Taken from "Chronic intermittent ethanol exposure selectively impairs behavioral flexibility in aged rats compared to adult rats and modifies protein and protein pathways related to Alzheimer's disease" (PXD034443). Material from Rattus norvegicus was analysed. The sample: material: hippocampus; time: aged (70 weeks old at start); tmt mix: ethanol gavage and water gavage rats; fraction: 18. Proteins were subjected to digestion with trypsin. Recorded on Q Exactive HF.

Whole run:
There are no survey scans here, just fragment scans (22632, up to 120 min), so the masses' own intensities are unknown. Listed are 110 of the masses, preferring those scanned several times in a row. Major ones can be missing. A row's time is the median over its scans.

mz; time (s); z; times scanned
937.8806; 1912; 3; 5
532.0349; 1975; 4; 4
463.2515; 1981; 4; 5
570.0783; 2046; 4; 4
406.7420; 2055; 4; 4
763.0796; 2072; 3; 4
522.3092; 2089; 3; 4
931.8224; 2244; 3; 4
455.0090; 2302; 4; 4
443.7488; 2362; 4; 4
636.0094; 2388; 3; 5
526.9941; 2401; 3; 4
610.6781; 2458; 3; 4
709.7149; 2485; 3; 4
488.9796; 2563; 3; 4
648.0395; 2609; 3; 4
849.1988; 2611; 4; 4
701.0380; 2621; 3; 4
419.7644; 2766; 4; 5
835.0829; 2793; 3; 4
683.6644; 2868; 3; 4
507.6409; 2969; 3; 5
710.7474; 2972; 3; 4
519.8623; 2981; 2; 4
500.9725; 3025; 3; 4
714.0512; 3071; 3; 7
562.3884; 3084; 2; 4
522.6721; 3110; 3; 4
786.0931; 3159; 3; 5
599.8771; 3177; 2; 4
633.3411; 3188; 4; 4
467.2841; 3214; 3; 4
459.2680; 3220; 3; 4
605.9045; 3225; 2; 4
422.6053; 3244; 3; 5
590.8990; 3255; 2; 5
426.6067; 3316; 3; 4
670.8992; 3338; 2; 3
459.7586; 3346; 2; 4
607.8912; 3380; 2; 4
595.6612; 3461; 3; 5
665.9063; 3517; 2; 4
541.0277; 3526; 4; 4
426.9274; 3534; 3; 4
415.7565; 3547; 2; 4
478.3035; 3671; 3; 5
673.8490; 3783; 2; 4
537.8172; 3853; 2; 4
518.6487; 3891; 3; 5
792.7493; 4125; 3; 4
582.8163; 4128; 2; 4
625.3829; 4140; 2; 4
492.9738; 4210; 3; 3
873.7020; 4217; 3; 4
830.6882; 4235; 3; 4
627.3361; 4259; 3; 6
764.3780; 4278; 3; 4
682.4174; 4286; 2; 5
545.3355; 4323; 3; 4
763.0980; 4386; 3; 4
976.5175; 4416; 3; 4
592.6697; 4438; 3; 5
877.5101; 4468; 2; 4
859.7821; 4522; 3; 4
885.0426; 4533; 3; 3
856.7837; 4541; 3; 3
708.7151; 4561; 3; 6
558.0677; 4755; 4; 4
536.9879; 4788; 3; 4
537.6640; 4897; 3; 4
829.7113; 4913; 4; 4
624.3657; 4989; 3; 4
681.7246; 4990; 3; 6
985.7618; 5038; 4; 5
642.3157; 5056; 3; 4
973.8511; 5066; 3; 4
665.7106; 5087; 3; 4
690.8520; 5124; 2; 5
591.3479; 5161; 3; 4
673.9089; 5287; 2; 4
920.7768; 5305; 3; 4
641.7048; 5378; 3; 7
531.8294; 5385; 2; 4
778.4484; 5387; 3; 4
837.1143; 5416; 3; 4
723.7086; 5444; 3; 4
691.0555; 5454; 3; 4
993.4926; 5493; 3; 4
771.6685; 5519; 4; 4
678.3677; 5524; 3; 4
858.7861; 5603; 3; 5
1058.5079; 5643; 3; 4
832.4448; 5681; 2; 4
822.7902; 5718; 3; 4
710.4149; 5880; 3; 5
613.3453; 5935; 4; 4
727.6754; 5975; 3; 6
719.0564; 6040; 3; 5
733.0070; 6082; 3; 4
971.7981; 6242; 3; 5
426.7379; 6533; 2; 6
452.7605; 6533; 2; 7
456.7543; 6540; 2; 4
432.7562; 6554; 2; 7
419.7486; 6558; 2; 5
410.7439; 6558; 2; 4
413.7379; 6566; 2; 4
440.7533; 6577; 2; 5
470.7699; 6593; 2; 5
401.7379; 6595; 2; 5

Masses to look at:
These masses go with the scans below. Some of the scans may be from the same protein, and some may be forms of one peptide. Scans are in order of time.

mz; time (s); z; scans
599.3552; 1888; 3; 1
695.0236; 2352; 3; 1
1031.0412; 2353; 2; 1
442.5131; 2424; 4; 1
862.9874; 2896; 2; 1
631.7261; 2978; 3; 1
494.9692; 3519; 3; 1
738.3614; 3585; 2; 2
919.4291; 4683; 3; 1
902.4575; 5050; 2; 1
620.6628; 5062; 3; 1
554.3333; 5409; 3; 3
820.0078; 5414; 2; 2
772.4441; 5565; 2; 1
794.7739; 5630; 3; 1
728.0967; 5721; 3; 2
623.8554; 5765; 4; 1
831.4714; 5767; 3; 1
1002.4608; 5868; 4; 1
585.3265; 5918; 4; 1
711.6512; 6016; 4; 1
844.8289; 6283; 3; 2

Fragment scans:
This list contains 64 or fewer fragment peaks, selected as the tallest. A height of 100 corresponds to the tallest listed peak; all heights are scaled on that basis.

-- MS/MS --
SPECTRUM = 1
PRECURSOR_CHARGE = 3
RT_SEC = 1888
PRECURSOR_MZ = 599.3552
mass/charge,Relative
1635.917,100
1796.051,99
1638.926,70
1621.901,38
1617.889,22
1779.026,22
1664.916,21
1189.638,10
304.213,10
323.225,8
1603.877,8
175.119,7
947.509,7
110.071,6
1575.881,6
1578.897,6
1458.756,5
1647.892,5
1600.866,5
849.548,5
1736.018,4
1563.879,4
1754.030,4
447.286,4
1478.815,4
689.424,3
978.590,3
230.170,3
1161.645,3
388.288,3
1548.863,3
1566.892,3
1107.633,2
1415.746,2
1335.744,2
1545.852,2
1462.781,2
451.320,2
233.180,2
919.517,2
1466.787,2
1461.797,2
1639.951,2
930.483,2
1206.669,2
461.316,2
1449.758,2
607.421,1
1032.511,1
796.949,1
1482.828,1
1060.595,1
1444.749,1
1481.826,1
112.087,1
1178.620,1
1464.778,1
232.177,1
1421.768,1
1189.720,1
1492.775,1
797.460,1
Best candidate: [TMTpro]-RVEEELEK[TMTpro]R
Estimated probability: 90%
Could also be: nothing close
Protein: Arginine and glutamate-rich protein 1 (Arglu1, Q5BJT0)
Matched peaks:
1796.051  precursor
1189.638  b7
304.213  y2 2+
175.119  y1
947.509  b5
849.548  y4
689.424  b3
978.590  y5
1161.645  a7
1107.633  y6
1335.744  y8
919.517  a5
930.483  b5-NH3
461.316  b1
607.421  y2
1060.595  b6
112.087  imm R-NH3

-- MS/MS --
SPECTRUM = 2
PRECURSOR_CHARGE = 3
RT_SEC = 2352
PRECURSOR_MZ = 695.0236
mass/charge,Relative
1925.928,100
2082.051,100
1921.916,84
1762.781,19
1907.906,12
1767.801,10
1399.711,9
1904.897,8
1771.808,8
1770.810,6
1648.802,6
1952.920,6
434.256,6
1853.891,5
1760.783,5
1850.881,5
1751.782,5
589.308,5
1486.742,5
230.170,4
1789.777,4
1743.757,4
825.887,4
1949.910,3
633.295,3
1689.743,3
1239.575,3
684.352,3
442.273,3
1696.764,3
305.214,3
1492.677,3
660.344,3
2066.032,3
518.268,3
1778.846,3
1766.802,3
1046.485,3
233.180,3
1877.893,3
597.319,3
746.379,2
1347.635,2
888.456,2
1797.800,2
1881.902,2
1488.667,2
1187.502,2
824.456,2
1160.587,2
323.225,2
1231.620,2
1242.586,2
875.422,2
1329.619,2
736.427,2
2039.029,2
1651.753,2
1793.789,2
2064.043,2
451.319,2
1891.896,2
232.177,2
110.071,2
Best candidate: [TMTpro]-EYSPAATTAENGGGK[TMTpro], carrying a sodium ion in place of a proton (+21.982 Da) at an undetermined site
Estimated probability: 40%
Could also be: nothing close
Protein: Sodium/potassium-transporting ATPase subunit alpha-2 (Atp1a2, P06686), if the peptide is right
Matched peaks:
1399.711  y12
434.256  b1
1486.742  y13
684.352  b3
305.214  tag ion
597.319  b2
1347.635  b10
1160.587  y9
1231.620  y10
1329.619  b10-H2O
736.427  y5
451.319  y1

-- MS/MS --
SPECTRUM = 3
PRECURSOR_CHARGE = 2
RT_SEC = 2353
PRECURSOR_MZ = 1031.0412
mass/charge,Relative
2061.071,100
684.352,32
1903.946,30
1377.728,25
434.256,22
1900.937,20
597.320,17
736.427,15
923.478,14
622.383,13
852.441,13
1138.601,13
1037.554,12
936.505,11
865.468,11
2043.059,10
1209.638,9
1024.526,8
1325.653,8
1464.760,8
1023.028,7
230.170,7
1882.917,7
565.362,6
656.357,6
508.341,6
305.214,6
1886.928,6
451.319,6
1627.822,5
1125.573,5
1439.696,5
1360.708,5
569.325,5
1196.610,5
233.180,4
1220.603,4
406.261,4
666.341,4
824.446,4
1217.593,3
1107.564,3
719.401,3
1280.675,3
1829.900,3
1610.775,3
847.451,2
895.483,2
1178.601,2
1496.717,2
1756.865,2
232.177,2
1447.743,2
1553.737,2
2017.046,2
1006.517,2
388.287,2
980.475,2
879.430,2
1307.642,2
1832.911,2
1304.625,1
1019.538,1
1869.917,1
Best candidate: [TMTpro]-EYSPAATTAENGGGK[TMTpro]
Estimated probability: 99%
Could also be: nothing close
Protein: Sodium/potassium-transporting ATPase subunit alpha-2 (Atp1a2, P06686)
Matched peaks:
2061.071  precursor
684.352  b3
1377.728  y12
434.256  b1
597.320  b2
736.427  y5
923.478  b6
622.383  y4
852.441  b5
1138.601  y9
1037.554  y8
936.505  y7
865.468  y6
1209.638  y10
1024.526  b7
1325.653  b10
1464.760  y13
565.362  y3
656.357  a3
508.341  y2
305.214  tag ion
451.319  y1
1627.822  y14
1125.573  b8
1439.696  b11
1360.708  y12-NH3
569.325  a2
1196.610  b9
406.261  a1
666.341  b3-H2O
824.446  a5
1107.564  b8-H2O
719.401  y5-NH3
1280.675  y11
847.451  y6-H2O
895.483  a6
1178.601  b9-H2O
1496.717  b12
1447.743  y13-NH3
1553.737  b13
1006.517  b7-H2O
1307.642  b10-H2O
1019.538  y8-H2O

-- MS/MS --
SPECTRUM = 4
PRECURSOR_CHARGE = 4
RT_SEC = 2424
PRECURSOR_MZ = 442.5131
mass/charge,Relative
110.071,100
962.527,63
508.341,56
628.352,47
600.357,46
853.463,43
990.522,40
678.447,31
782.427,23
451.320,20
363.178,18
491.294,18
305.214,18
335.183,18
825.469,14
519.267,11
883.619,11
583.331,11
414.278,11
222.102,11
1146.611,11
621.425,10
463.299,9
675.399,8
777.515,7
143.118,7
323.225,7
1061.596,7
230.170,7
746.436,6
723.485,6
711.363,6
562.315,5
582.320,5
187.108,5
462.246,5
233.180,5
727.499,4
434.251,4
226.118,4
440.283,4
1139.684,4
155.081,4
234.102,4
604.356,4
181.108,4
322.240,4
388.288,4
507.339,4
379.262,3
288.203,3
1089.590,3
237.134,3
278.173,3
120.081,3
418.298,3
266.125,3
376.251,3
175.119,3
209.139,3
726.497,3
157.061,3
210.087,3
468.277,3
Best candidate: [TMTpro]-WHPGAHVGLGK[TMTpro]
Estimated probability: 99%
Could also be: nothing close
Protein: Large ribosomal subunit protein bL27m (Mrpl27, A6HI62)
Matched peaks:
110.071  imm H
962.527  a6
508.341  y2
628.352  b2
600.357  a2
853.463  b5
990.522  b6
678.447  y4
782.427  b4
451.320  y1
363.178  HPGA internal
491.294  b1
305.214  tag ion
825.469  a5
519.267  PGAHVG internal
1146.611  b8
621.425  y3
463.299  a1
777.515  y5
1061.596  a7
462.246  PGAHV internal
226.118  PGA internal
1139.684  y9
155.081  PG internal
1089.590  b7
237.134  HV internal
266.125  GAH internal
209.139  HV-CO internal

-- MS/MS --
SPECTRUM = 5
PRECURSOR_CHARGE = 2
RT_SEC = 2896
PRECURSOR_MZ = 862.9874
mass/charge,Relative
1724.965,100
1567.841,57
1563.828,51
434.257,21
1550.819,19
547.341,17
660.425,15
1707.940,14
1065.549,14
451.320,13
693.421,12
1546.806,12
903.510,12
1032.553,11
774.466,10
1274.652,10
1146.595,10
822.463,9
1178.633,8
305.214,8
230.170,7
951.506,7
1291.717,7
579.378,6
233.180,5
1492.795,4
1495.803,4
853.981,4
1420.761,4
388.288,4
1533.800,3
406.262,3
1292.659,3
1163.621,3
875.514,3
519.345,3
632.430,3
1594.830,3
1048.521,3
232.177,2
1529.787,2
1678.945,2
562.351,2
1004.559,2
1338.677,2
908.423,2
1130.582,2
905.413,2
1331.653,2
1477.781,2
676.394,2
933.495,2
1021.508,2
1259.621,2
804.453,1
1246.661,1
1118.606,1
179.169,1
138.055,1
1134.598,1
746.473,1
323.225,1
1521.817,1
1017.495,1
Best candidate: [TMTpro]-ELLNEENQK[TMTpro]
Estimated probability: 99%
Could also be: nothing close
Protein: CAP-Gly domain-containing linker protein 1 (Clip1, Q9JK25)
Matched peaks:
1724.965  precursor
434.257  b1
547.341  b2
660.425  b3
1065.549  y6
451.320  y1
693.421  y3
903.510  b5
1032.553  b6
774.466  b4
1274.652  b8
1146.595  b7
822.463  y4
1178.633  y7
305.214  tag ion
951.506  y5
1291.717  y8
579.378  y2
853.981  precursor-H2O 2+
406.262  a1
875.514  a5
519.345  a2
632.430  a3
1048.521  y6-NH3
562.351  y2-NH3
1004.559  a6
676.394  y3-NH3
933.495  y5-H2O
804.453  y4-H2O
1246.661  a8
1118.606  a7
746.473  a4

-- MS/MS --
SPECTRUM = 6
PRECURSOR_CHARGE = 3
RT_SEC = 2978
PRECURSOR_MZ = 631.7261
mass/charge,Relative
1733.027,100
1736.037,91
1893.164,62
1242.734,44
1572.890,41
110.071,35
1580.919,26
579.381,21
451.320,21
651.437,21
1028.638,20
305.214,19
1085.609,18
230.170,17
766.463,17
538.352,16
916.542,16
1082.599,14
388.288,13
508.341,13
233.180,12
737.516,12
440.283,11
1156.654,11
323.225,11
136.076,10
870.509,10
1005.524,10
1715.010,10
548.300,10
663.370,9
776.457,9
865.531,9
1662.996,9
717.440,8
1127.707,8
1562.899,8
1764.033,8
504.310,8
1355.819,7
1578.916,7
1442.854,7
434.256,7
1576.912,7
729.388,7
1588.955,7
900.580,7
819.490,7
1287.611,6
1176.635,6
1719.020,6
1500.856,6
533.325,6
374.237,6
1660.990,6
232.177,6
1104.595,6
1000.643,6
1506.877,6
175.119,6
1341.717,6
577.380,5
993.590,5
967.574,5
Best candidate: [TMTpro]-K[TMTpro]YQVDLSK[TMTpro]
Estimated probability: 99%
Could also be: nothing close
Protein: Sodium/potassium-transporting ATPase subunit alpha-2 (Atp1a2, P06686)
Matched peaks:
1893.164  precursor
1242.734  b5
451.320  y1
651.437  y3
1028.638  b3
305.214  tag ion
766.463  y4
538.352  y2
737.516  b1
1156.654  y7
136.076  imm Y
865.531  y5
1127.707  b4
1355.819  b6
1442.854  b7
900.580  b2
1000.643  a3
993.590  y6

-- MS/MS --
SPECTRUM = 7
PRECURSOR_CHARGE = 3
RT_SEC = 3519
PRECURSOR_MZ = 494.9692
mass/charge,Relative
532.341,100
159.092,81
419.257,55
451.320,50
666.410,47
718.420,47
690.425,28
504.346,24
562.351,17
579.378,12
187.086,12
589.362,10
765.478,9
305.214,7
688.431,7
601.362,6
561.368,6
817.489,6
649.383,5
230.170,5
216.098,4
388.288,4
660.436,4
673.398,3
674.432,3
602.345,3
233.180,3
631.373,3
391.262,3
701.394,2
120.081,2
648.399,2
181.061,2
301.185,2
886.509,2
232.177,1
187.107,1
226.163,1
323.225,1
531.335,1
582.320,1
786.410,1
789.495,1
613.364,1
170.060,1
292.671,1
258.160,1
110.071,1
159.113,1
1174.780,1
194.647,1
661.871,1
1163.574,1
Best candidate: [TMTpro]-NLWVSQK[TMTpro]
Estimated probability: 99%
Could also be: nothing close
Protein: Neurofascin (Nfasc, A6IC59)
Matched peaks:
532.341  b2
159.092  imm W
419.257  b1
451.320  y1
666.410  y3
718.420  b3
690.425  a3
504.346  a2
562.351  y2-NH3
579.378  y2
765.478  y4
305.214  tag ion
561.368  y2-H2O
817.489  b4
649.383  y3-NH3
216.098  SQ internal
391.262  a1
701.394  b3-NH3
648.399  y3-H2O
886.509  b5-H2O
187.107  VS internal
226.163  y1 2+
789.495  a4
159.113  VS-CO internal

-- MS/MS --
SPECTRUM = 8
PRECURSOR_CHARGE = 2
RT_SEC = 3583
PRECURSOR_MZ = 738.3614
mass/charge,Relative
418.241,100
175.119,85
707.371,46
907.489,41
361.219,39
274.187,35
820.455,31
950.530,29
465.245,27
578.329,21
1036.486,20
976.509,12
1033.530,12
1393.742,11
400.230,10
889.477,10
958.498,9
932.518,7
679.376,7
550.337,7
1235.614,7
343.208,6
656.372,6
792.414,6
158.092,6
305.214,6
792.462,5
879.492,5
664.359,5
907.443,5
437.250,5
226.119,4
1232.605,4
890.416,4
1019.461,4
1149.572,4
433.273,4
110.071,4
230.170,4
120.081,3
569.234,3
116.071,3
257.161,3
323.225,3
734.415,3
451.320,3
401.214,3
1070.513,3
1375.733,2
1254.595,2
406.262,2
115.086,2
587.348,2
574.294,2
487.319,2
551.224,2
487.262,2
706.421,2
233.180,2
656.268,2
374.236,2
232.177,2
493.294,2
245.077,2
Best candidate: [TMTpro]-C[Carbamidomethyl]IELSC[Trioxidation]GSVR
Estimated probability: 90%
Could also be: nothing close
Protein: Sodium/potassium-transporting ATPase subunit alpha-2 (Atp1a2, P06686)
Matched peaks:
418.241  y4
175.119  y1
707.371  b3
907.489  b5
361.219  y3
274.187  y2
820.455  b4
465.245  b1
578.329  b2
400.230  y4-H2O
889.477  b5-H2O
679.376  a3
550.337  a2
343.208  y3-H2O
158.092  y1-NH3
305.214  tag ion
792.462  a4
879.492  a5
437.250  a1
569.234  y5
257.161  y2-NH3
401.214  y4-NH3
551.224  y5-H2O
656.268  y6

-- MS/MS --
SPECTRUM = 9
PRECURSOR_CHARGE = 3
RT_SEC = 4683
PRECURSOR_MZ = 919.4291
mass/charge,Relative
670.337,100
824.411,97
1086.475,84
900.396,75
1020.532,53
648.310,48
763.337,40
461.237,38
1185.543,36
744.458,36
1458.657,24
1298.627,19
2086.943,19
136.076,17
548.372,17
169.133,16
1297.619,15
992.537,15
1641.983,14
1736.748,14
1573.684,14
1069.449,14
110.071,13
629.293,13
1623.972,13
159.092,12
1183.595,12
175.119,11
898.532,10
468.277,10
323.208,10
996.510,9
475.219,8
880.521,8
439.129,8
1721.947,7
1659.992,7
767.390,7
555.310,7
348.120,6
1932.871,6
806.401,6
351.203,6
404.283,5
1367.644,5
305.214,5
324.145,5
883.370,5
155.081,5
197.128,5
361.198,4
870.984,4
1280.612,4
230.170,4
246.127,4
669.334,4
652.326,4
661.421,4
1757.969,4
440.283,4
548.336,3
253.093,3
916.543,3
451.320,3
Best candidate: [TMTpro]-YSDPGPVYDC[Carbamidomethyl]LVWHDGETWR
Estimated probability: 99%
Could also be: nothing close
Protein: Tripeptidyl-peptidase 2 (Tpp2, Q64560)
Matched peaks:
670.337  b3
824.411  b5
1086.475  y8
900.396  y7
1020.532  b7
648.310  y5
763.337  y6
1185.543  y9
1458.657  b10
1298.627  b9
2086.943  y17
136.076  imm Y
169.133  PV-CO internal
992.537  a7
1736.748  y13
1573.684  y12
1069.449  y8-NH3
110.071  imm H
629.293  PGPVYD internal
159.092  imm W
1183.595  b8
175.119  y1
468.277  b1
475.219  PVYD internal
439.129  YDC[Carbamidomethyl] internal
767.390  b4
555.310  b2
1932.871  y15
806.401  b5-H2O
351.203  PGPV internal
305.214  tag ion
324.145  WH internal
883.370  y7-NH3
155.081  PG internal
197.128  PV internal
361.198  y2
1280.612  b9-H2O
652.326  b3-H2O
440.283  a1
253.093  HD internal

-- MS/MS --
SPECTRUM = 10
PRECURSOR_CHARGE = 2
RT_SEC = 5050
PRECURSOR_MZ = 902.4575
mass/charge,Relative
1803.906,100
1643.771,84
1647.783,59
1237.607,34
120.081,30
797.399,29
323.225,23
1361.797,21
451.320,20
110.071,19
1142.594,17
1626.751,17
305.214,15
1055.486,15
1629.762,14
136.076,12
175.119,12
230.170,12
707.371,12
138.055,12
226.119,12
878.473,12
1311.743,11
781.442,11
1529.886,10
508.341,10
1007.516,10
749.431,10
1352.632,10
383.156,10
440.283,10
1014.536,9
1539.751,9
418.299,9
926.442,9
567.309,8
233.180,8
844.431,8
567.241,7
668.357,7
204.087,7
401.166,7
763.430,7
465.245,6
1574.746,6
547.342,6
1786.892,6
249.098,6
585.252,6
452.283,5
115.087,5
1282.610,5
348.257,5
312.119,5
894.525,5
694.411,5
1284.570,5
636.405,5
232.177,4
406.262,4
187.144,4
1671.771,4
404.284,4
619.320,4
Best candidate: [TMTpro]-FDTEEELNFLSR
Estimated probability: 99%
Could also be: nothing close
Protein: C-type lectin domain family 2 member D11 (Clec2d11, Q0H8B9)
Matched peaks:
1803.906  precursor
1237.607  y10
120.081  imm F
797.399  b4
305.214  tag ion
1055.486  b6
175.119  y1
878.473  y7
1007.516  y8
749.431  y6
1352.632  y11
926.442  b5
567.309  b2
668.357  b3
452.283  b1
1282.610  b8
619.320  y5-NH3

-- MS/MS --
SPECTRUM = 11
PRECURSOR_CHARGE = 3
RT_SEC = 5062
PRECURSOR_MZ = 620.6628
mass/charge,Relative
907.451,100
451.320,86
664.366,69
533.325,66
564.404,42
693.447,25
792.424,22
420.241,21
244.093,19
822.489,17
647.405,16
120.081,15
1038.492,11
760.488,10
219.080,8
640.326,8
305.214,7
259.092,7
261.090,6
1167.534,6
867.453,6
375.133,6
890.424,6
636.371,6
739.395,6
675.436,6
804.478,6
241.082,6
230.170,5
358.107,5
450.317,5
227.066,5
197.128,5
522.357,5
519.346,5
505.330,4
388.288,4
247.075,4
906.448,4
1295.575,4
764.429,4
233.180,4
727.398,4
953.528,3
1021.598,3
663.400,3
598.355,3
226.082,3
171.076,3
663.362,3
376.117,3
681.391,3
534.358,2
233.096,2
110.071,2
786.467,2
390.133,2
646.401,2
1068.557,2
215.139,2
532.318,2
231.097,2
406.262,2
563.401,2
Best candidate: [TMTpro]-DLMQDMEELK[TMTpro]
Estimated probability: 99%
Could also be: nothing close
Protein: CAP-Gly domain-containing linker protein 1 (Clip1, Q9JK25)
Matched peaks:
907.451  b5
451.320  y1
664.366  b3
533.325  b2
564.404  y2
693.447  y3
792.424  b4
420.241  b1
244.093  QD internal
822.489  y4
1038.492  b6
219.080  DM-CO internal
305.214  tag ion
259.092  EE internal
261.090  ME internal
1167.534  b7
375.133  MQD internal
890.424  b5-NH3
636.371  a3
675.436  y3-H2O
804.478  y4-H2O
241.082  EE-H2O internal
358.107  DME-H2O internal
505.330  a2
247.075  DM internal
764.429  a4
953.528  y5
376.117  DME internal
233.096  ME-CO internal
390.133  MEE internal
1068.557  y6
231.097  EE-CO internal

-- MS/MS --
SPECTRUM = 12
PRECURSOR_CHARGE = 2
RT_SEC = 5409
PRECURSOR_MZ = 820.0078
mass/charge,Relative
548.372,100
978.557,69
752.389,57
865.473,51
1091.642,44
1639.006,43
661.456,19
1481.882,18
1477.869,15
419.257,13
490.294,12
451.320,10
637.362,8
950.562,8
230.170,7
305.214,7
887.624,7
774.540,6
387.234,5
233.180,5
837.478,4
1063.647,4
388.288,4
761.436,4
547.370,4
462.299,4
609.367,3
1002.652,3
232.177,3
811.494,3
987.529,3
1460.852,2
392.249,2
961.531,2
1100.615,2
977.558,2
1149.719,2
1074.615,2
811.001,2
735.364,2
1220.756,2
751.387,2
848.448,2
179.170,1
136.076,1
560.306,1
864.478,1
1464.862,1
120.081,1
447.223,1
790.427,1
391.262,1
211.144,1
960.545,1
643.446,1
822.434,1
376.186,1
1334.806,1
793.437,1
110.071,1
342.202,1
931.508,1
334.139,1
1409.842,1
Best candidate: [TMTpro]-NAFDLLLPK[TMTpro]
Estimated probability: 99%
Could also be: nothing close
Protein: Adenylosuccinate lyase (Adsl, A6HSY1)
Matched peaks:
548.372  y2
978.557  b6
752.389  b4
865.473  b5
1091.642  b7
1639.006  precursor
661.456  y3
419.257  b1
490.294  b2
451.320  y1
637.362  b3
950.562  a6
305.214  tag ion
887.624  y5
774.540  y4
837.478  a5
1063.647  a7
462.299  a2
609.367  a3
1002.652  y6
811.494  precursor-NH3 2+
961.531  b6-NH3
1149.719  y7
1074.615  b7-NH3
811.001  precursor-H2O 2+
735.364  b4-NH3
1220.756  y8
848.448  b5-NH3
120.081  imm F
447.223  AFDL internal
391.262  a1
211.144  LP internal
960.545  b6-H2O
643.446  y3-H2O
376.186  FDL internal
342.202  DLL internal
334.139  AFD internal

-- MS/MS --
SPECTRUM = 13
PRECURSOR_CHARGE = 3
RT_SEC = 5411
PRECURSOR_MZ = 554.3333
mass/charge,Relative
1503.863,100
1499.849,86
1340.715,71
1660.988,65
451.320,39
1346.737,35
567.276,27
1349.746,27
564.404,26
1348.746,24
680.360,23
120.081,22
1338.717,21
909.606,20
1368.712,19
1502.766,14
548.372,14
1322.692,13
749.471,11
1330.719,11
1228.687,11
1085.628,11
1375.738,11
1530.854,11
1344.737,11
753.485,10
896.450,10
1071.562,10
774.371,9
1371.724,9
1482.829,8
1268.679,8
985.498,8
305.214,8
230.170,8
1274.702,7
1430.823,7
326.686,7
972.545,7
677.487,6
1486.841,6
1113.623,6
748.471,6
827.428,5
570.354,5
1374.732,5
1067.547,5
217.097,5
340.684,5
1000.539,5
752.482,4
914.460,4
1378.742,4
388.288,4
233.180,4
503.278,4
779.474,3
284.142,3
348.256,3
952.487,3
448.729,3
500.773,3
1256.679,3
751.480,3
Best candidate: unassigned

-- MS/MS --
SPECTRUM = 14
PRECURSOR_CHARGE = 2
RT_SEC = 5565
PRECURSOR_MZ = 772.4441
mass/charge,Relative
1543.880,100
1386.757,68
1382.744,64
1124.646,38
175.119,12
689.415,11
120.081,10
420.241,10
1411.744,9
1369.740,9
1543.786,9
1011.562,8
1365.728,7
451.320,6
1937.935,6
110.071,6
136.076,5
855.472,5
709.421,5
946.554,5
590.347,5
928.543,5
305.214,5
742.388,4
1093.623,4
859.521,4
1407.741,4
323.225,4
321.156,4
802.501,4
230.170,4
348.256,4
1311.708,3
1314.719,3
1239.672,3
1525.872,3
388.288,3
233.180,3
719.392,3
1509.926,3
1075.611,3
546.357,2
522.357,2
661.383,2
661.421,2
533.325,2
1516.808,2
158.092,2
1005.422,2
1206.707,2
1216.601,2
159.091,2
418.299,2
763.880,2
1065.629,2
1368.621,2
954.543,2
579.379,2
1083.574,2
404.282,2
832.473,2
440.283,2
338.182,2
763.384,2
Best candidate: [TMTpro]-DLGVLGSFIYR
Estimated probability: 99%
Could also be: nothing close
Protein: Vacuolar protein sorting-associated protein 33A (Vps33a, Q63615)
Matched peaks:
1543.880  precursor
1124.646  y10
175.119  y1
689.415  b4
120.081  imm F
420.241  b1
1011.562  y9
136.076  imm Y
855.472  y7
946.554  b7
590.347  b3
928.543  b7-H2O
305.214  tag ion
742.388  y6
1093.623  b8
859.521  b6
321.156  y2-NH3
802.501  b5
1075.611  b8-H2O
661.421  a4
533.325  b2
158.092  y1-NH3
1206.707  b9
1065.629  a8
954.543  y8
338.182  y2

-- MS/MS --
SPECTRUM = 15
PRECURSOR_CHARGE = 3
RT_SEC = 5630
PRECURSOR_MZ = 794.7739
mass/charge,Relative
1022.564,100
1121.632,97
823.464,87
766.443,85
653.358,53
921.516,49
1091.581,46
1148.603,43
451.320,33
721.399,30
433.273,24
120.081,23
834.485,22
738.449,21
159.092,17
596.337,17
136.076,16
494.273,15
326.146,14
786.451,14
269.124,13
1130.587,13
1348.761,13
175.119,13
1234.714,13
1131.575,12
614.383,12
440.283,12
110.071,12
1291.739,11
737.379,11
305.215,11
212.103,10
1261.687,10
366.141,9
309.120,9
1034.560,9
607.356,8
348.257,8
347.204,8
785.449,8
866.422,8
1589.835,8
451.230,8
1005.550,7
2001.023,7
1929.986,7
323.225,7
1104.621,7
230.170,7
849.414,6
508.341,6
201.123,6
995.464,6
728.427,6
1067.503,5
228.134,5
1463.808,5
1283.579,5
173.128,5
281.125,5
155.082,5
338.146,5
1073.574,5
Best candidate: [TMTpro]-QYGLGPNGGIVTSLNLFATR
Estimated probability: 99%
Could also be: nothing close
Protein: GPN-loop GTPase (Gpn1, A0A8I6ATM7)
Matched peaks:
1022.564  y9
1121.632  y10
823.464  b5
766.443  b4
653.358  b3
921.516  y8
1091.581  b8
1148.603  b9
721.399  y6
433.273  b1
120.081  imm F
834.485  y7
738.449  a4
596.337  b2
136.076  imm Y
494.273  y4
326.146  GPNG internal
269.124  GPN internal
1130.587  b9-H2O
1348.761  y13
175.119  y1
1234.714  y11
1131.575  b9-NH3
1291.739  y12
305.215  tag ion
212.103  PN internal
1261.687  b10
1034.560  b7
607.356  y5
347.204  y3
201.123  VT internal
228.134  LN internal
173.128  VT-CO internal
155.082  GP internal
1073.574  b8-H2O

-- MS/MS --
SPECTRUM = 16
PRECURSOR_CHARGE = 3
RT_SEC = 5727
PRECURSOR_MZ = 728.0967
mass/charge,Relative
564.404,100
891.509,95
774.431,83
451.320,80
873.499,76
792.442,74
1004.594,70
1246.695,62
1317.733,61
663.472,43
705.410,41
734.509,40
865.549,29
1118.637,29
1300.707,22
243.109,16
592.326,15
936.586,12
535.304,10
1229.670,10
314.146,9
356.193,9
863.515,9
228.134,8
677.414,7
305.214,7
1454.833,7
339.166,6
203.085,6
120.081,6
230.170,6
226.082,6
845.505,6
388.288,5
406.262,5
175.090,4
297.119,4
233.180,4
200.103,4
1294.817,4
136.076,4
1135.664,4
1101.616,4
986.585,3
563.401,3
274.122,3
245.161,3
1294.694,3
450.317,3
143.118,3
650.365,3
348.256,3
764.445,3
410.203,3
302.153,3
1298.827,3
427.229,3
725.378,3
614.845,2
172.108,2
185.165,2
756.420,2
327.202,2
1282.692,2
Best candidate: [TMTpro]-TEGLSVLNQAMAVIK[TMTpro]
Estimated probability: 99%
Could also be: nothing close
Protein: Eukaryotic translation initiation factor 2 subunit 1 (Eif2s1, P68101)
Matched peaks:
564.404  y2
891.509  b6
774.431  b5-H2O
451.320  y1
873.499  b6-H2O
792.442  b5
1004.594  b7
1246.695  b9
1317.733  b10
663.472  y3
705.410  b4
734.509  y4
865.549  y5
1118.637  b8
1300.707  b10-NH3
243.109  NQ internal
592.326  b3
936.586  y6
535.304  b2
1229.670  b9-NH3
314.146  NQA internal
356.193  LNQ internal
863.515  a6
228.134  LN internal
677.414  a4
305.214  tag ion
203.085  AM internal
406.262  b1
175.090  AM-CO internal
200.103  QA internal
1101.616  b8-NH3
986.585  b7-H2O
274.122  AMA internal
764.445  a5
302.153  MAV internal
427.229  LNQA internal
172.108  QA-CO internal
327.202  VLN internal

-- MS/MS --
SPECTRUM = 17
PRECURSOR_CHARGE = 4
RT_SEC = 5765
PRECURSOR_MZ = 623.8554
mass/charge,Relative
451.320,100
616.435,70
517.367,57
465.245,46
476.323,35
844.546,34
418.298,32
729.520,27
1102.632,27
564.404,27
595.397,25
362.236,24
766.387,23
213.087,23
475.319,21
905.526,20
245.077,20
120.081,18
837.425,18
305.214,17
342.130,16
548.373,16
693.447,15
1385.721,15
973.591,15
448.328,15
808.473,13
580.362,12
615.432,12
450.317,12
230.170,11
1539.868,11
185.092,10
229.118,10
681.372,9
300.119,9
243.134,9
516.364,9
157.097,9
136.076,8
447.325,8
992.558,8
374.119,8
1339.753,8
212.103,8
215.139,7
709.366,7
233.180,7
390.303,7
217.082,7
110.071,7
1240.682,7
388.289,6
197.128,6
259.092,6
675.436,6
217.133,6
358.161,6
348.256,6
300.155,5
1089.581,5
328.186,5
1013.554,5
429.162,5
Best candidate: [TMTpro]-LVVLDEELEGVSPDELK[TMTpro]
Estimated probability: 99%
Could also be: nothing close
Protein: Glia maturation factor beta (Gmfb, Q63228)
Matched peaks:
451.320  y1
616.435  b3
517.367  b2
844.546  b5
418.298  b1
729.520  b4
1102.632  b7
564.404  y2
213.087  PD internal
905.526  y5
245.077  DE internal
305.214  tag ion
342.130  PDE internal
693.447  y3
973.591  b6
808.473  y4
185.092  SP internal
229.118  LD internal
300.119  SPD internal
243.134  EL internal
157.097  GV internal
992.558  y6
374.119  DEE internal
215.139  EL-CO internal
390.303  a1
217.082  DE-CO internal
259.092  EE internal
675.436  y3-H2O
358.161  LDE internal
300.155  LEG internal
328.186  VLD internal
429.162  SPDE internal

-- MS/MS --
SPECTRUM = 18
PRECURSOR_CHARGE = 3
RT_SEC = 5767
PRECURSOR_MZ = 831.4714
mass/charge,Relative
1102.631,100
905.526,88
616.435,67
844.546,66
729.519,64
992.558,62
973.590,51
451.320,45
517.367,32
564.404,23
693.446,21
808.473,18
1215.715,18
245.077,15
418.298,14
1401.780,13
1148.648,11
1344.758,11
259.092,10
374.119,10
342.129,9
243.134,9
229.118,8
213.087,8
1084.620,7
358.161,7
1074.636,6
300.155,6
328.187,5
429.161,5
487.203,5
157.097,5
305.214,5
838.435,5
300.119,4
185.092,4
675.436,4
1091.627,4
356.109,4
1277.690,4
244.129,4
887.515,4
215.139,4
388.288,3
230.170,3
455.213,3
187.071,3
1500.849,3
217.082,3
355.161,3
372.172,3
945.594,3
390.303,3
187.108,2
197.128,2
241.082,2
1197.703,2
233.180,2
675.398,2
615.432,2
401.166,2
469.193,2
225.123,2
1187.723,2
Same neutral mass as scan 17, in a different charge state and at about the same time. The peaks in common include scan 17's b6, b7, y1, y2, y3, y4, y5 and y6.
Best candidate: [TMTpro]-LVVLDEELEGVSPDELK[TMTpro]
Estimated probability: 99%
Could also be: nothing close
Protein: Glia maturation factor beta (Gmfb, Q63228)
Matched peaks:
1102.631  b7
905.526  y5
616.435  b3
844.546  b5
729.519  b4
992.558  y6
973.590  b6
451.320  y1
517.367  b2
564.404  y2
693.446  y3
808.473  y4
1215.715  b8
245.077  DE internal
418.298  b1
1401.780  b10
1148.648  y8
1344.758  b9
259.092  EE internal
374.119  DEE internal
342.129  PDE internal
243.134  EL internal
229.118  LD internal
213.087  PD internal
1084.620  b7-H2O
358.161  LDE internal
1074.636  a7
300.155  LEG internal
328.187  VLD internal
429.161  SPDE internal
487.203  LDEE internal
157.097  GV internal
305.214  tag ion
300.119  SPD internal
185.092  SP internal
675.436  y3-H2O
1091.627  y7
356.109  DEE-H2O internal
1277.690  y9
244.129  GVS internal
887.515  y5-H2O
215.139  EL-CO internal
455.213  PDEL internal
187.071  EG internal
1500.849  b11
217.082  DE-CO internal
945.594  a6
390.303  a1
187.108  VS internal
241.082  EE-H2O internal
1197.703  b8-H2O
225.123  EL-H2O internal
1187.723  a8

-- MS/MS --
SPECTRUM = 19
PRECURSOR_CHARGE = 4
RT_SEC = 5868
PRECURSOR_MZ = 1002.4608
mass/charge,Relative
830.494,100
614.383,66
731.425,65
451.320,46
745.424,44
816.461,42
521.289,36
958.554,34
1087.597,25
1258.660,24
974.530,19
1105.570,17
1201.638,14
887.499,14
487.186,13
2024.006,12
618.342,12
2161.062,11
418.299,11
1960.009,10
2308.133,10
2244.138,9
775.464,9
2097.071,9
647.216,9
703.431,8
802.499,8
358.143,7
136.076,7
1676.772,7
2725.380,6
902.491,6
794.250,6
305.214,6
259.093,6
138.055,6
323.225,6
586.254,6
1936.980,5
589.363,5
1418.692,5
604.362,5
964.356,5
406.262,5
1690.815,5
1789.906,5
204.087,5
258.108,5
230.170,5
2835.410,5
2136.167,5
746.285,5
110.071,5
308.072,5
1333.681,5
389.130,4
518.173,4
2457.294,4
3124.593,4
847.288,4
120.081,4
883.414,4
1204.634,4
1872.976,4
Best candidate: [TMTpro]-TDPLVQENGC[Carbamidomethyl]EEYGIM[Oxidation]C[Carbamidomethyl]PMEEVMSAAMYK[TMTpro]
Estimated probability: 80%
Could also be: [TMTpro]-TDPLVQENGC[Carbamidomethyl]EEYGIMC[Carbamidomethyl]PM[Oxidation]EEVMSAAMYK[TMTpro] (15%)
The site of the modification is ambiguous.
Protein: Oxidation resistance protein 1 (Oxr1, Q4V8B0)
Matched peaks (first sequence):
830.494  b5
614.383  y2
731.425  b4
451.320  y1
745.424  y3
816.461  y4
521.289  b2
958.554  b6
1087.597  b7
1258.660  b9
974.530  y6
1105.570  y7
1201.638  b8
887.499  y5
487.186  PMEE internal
618.342  b3
703.431  a4
802.499  a5
358.143  PME internal
136.076  imm Y
1676.772  b12
305.214  tag ion
259.093  EE internal
586.254  PMEEV internal
1418.692  b10
406.262  b1
1690.815  y12
258.108  QE internal
308.072  M[Oxidation]C[Carbamidomethyl] internal
1333.681  y9
389.130  C[Carbamidomethyl]PM internal
518.173  C[Carbamidomethyl]PME internal
1204.634  y8

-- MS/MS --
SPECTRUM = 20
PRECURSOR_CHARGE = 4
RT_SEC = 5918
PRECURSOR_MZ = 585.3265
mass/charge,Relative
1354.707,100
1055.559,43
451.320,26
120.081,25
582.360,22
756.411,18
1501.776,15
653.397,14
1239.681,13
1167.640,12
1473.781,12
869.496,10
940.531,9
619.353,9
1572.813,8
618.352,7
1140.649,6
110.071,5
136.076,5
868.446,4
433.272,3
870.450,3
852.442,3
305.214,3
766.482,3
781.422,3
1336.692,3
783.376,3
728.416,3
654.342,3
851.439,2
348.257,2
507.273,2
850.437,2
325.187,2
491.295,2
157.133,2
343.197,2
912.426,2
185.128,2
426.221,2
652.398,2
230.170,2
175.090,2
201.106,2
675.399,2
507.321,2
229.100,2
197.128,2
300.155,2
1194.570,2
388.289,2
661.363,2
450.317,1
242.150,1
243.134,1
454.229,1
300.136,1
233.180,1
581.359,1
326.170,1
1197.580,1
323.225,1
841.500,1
Best candidate: [TMTpro]-WQHLADLADFALAMK[TMTpro]
Estimated probability: 99%
Could also be: nothing close
Protein: Adenylate cyclase type 3 (Adcy3, P21932)
Matched peaks:
1354.707  b9
1055.559  b6
451.320  y1
120.081  imm F
582.360  y2
756.411  b3
1501.776  b10
653.397  y3
1239.681  b8
1473.781  a10
869.496  b4
940.531  b5
619.353  b2
1572.813  b11
110.071  imm H
870.450  b13-NH3 2+
305.214  tag ion
766.482  y4
1336.692  b9-H2O
728.416  a3
491.295  b1
157.133  LA-CO internal
185.128  LA internal
300.155  LAD internal
841.500  a4

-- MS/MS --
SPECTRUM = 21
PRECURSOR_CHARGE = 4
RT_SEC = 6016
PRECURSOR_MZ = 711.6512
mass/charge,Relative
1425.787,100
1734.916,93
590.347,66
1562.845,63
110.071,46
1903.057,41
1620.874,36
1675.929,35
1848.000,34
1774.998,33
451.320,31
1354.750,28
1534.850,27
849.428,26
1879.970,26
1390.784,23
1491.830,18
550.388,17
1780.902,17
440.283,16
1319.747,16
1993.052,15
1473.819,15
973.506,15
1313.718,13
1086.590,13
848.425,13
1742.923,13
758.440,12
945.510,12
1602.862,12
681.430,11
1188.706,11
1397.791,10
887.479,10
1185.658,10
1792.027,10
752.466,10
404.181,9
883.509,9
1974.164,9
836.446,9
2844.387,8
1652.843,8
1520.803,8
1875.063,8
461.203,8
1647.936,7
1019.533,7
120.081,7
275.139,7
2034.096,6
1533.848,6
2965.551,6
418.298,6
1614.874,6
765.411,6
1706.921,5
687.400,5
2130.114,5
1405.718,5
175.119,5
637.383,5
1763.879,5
Best candidate: [TMTpro]-IRQELPFMATENIIMAMVK[TMTpro]
Estimated probability: 99%
Could also be: nothing close
Protein: Adenylosuccinate lyase (Adsl, A6HSY1)
Matched peaks:
1734.916  b12
1620.874  b11
1848.000  b13
451.320  y1
1390.784  b9
1491.830  b10
550.388  y2
1319.747  b8
1473.819  b10-H2O
1602.862  b11-H2O
681.430  y3
1188.706  b7
752.466  y4
883.509  y5
120.081  imm F
418.298  b1
1706.921  a12

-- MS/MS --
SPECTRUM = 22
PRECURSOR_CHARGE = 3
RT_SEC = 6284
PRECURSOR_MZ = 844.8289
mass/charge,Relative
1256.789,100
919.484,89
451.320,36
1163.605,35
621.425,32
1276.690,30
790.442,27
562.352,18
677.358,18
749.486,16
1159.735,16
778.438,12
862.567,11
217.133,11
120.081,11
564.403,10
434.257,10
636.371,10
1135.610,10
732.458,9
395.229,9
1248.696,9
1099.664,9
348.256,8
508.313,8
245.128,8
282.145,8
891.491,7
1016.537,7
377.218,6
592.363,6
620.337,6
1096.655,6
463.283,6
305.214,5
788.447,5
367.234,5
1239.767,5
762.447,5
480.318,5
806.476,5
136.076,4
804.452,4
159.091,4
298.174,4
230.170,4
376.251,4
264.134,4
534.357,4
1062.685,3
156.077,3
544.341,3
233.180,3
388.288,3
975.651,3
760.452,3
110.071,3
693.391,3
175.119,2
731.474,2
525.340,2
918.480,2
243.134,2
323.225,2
Best candidate: [TMTpro]-EWGLEPFLPPSLLQGIK[TMTpro]
Estimated probability: 99%
Could also be: nothing close
Protein: FERM and PDZ domain-containing protein 4 (Frmpd3, A0A8I5ZZJ0)
Matched peaks:
1256.789  y9
919.484  b5
451.320  y1
1163.605  b7
621.425  y3
1276.690  b8
790.442  b4
677.358  b3
749.486  y4
1159.735  y8
862.567  y5
217.133  PF-CO internal
120.081  imm F
564.403  y2
434.257  b1
636.371  PPSLLQ internal
1135.610  a7
732.458  y4-NH3
395.229  LPPS internal
1248.696  a8
508.313  PPSLL internal
245.128  PF internal
282.145  PPS internal
891.491  a5
1016.537  b6
620.337  b2
305.214  tag ion
1239.767  y9-NH3
762.447  a4
159.091  imm W
298.174  PSL internal
264.134  PPS-H2O internal
1062.685  y7
975.651  y6
731.474  y4-H2O
243.134  LE internal

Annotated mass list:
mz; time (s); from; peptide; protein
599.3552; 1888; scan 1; [TMTpro]-RVEEELEK[TMTpro]R; Arglu1
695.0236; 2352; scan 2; [TMTpro]-EYSPAATTAENGGGK[TMTpro] with a sodium ion in place of a proton (+21.982 Da) (unlocalised) (only a guess); Atp1a2, if the peptide is right
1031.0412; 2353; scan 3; [TMTpro]-EYSPAATTAENGGGK[TMTpro]; Atp1a2
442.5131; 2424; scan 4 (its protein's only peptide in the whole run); [TMTpro]-WHPGAHVGLGK[TMTpro]; Mrpl27 (rests on one peptide)
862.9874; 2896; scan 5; [TMTpro]-ELLNEENQK[TMTpro]; Clip1
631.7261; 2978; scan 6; [TMTpro]-K[TMTpro]YQVDLSK[TMTpro]; Atp1a2
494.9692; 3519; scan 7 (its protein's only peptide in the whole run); [TMTpro]-NLWVSQK[TMTpro]; Nfasc (rests on one peptide)
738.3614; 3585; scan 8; [TMTpro]-C[Carbamidomethyl]IELSC[Trioxidation]GSVR; Atp1a2
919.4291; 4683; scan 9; [TMTpro]-YSDPGPVYDC[Carbamidomethyl]LVWHDGETWR; Tpp2
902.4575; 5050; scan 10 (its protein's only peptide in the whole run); [TMTpro]-FDTEEELNFLSR; Clec2d11 (rests on one peptide)
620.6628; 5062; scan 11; [TMTpro]-DLMQDMEELK[TMTpro]; Clip1
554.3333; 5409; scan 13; unlabelled; -
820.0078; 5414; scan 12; [TMTpro]-NAFDLLLPK[TMTpro]; Adsl
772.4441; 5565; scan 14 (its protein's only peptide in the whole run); [TMTpro]-DLGVLGSFIYR; Vps33a (rests on one peptide)
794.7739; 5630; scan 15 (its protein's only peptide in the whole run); [TMTpro]-QYGLGPNGGIVTSLNLFATR; Gpn1 (rests on one peptide)
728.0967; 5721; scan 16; [TMTpro]-TEGLSVLNQAMAVIK[TMTpro]; Eif2s1
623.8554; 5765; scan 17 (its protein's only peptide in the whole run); [TMTpro]-LVVLDEELEGVSPDELK[TMTpro]; Gmfb (rests on one peptide)
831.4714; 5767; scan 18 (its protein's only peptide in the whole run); [TMTpro]-LVVLDEELEGVSPDELK[TMTpro]; Gmfb (rests on one peptide)
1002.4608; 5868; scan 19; [TMTpro]-TDPLVQENGC[Carbamidomethyl]EEYGIM[Oxidation]C[Carbamidomethyl]PMEEVMSAAMYK[TMTpro] (site uncertain); Oxr1
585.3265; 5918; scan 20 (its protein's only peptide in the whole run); [TMTpro]-WQHLADLADFALAMK[TMTpro]; Adcy3 (rests on one peptide)
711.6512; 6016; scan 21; [TMTpro]-IRQELPFMATENIIMAMVK[TMTpro]; Adsl
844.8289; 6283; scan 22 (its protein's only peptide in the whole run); [TMTpro]-EWGLEPFLPPSLLQGIK[TMTpro]; Frmpd3 (rests on one peptide)

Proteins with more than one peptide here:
- Scans 3, 6 and 8: 3 peptides of Sodium/potassium-transporting ATPase subunit alpha-2 (Atp1a2, P06686). These scans cover residues 8-22, 52-59 and 457-466 of its 1020 residues. Scan 2 may belong here too.
- Scans 5 and 11: 2 peptides of CAP-Gly domain-containing linker protein 1 (Clip1, Q9JK25). These scans cover residues 940-949 and 1015-1023 of its 1320 residues.
- Scans 12 and 21: 2 peptides of Adenylosuccinate lyase (Adsl, A6HSY1). These scans cover residues 126-134 and 373-391 of its 484 residues.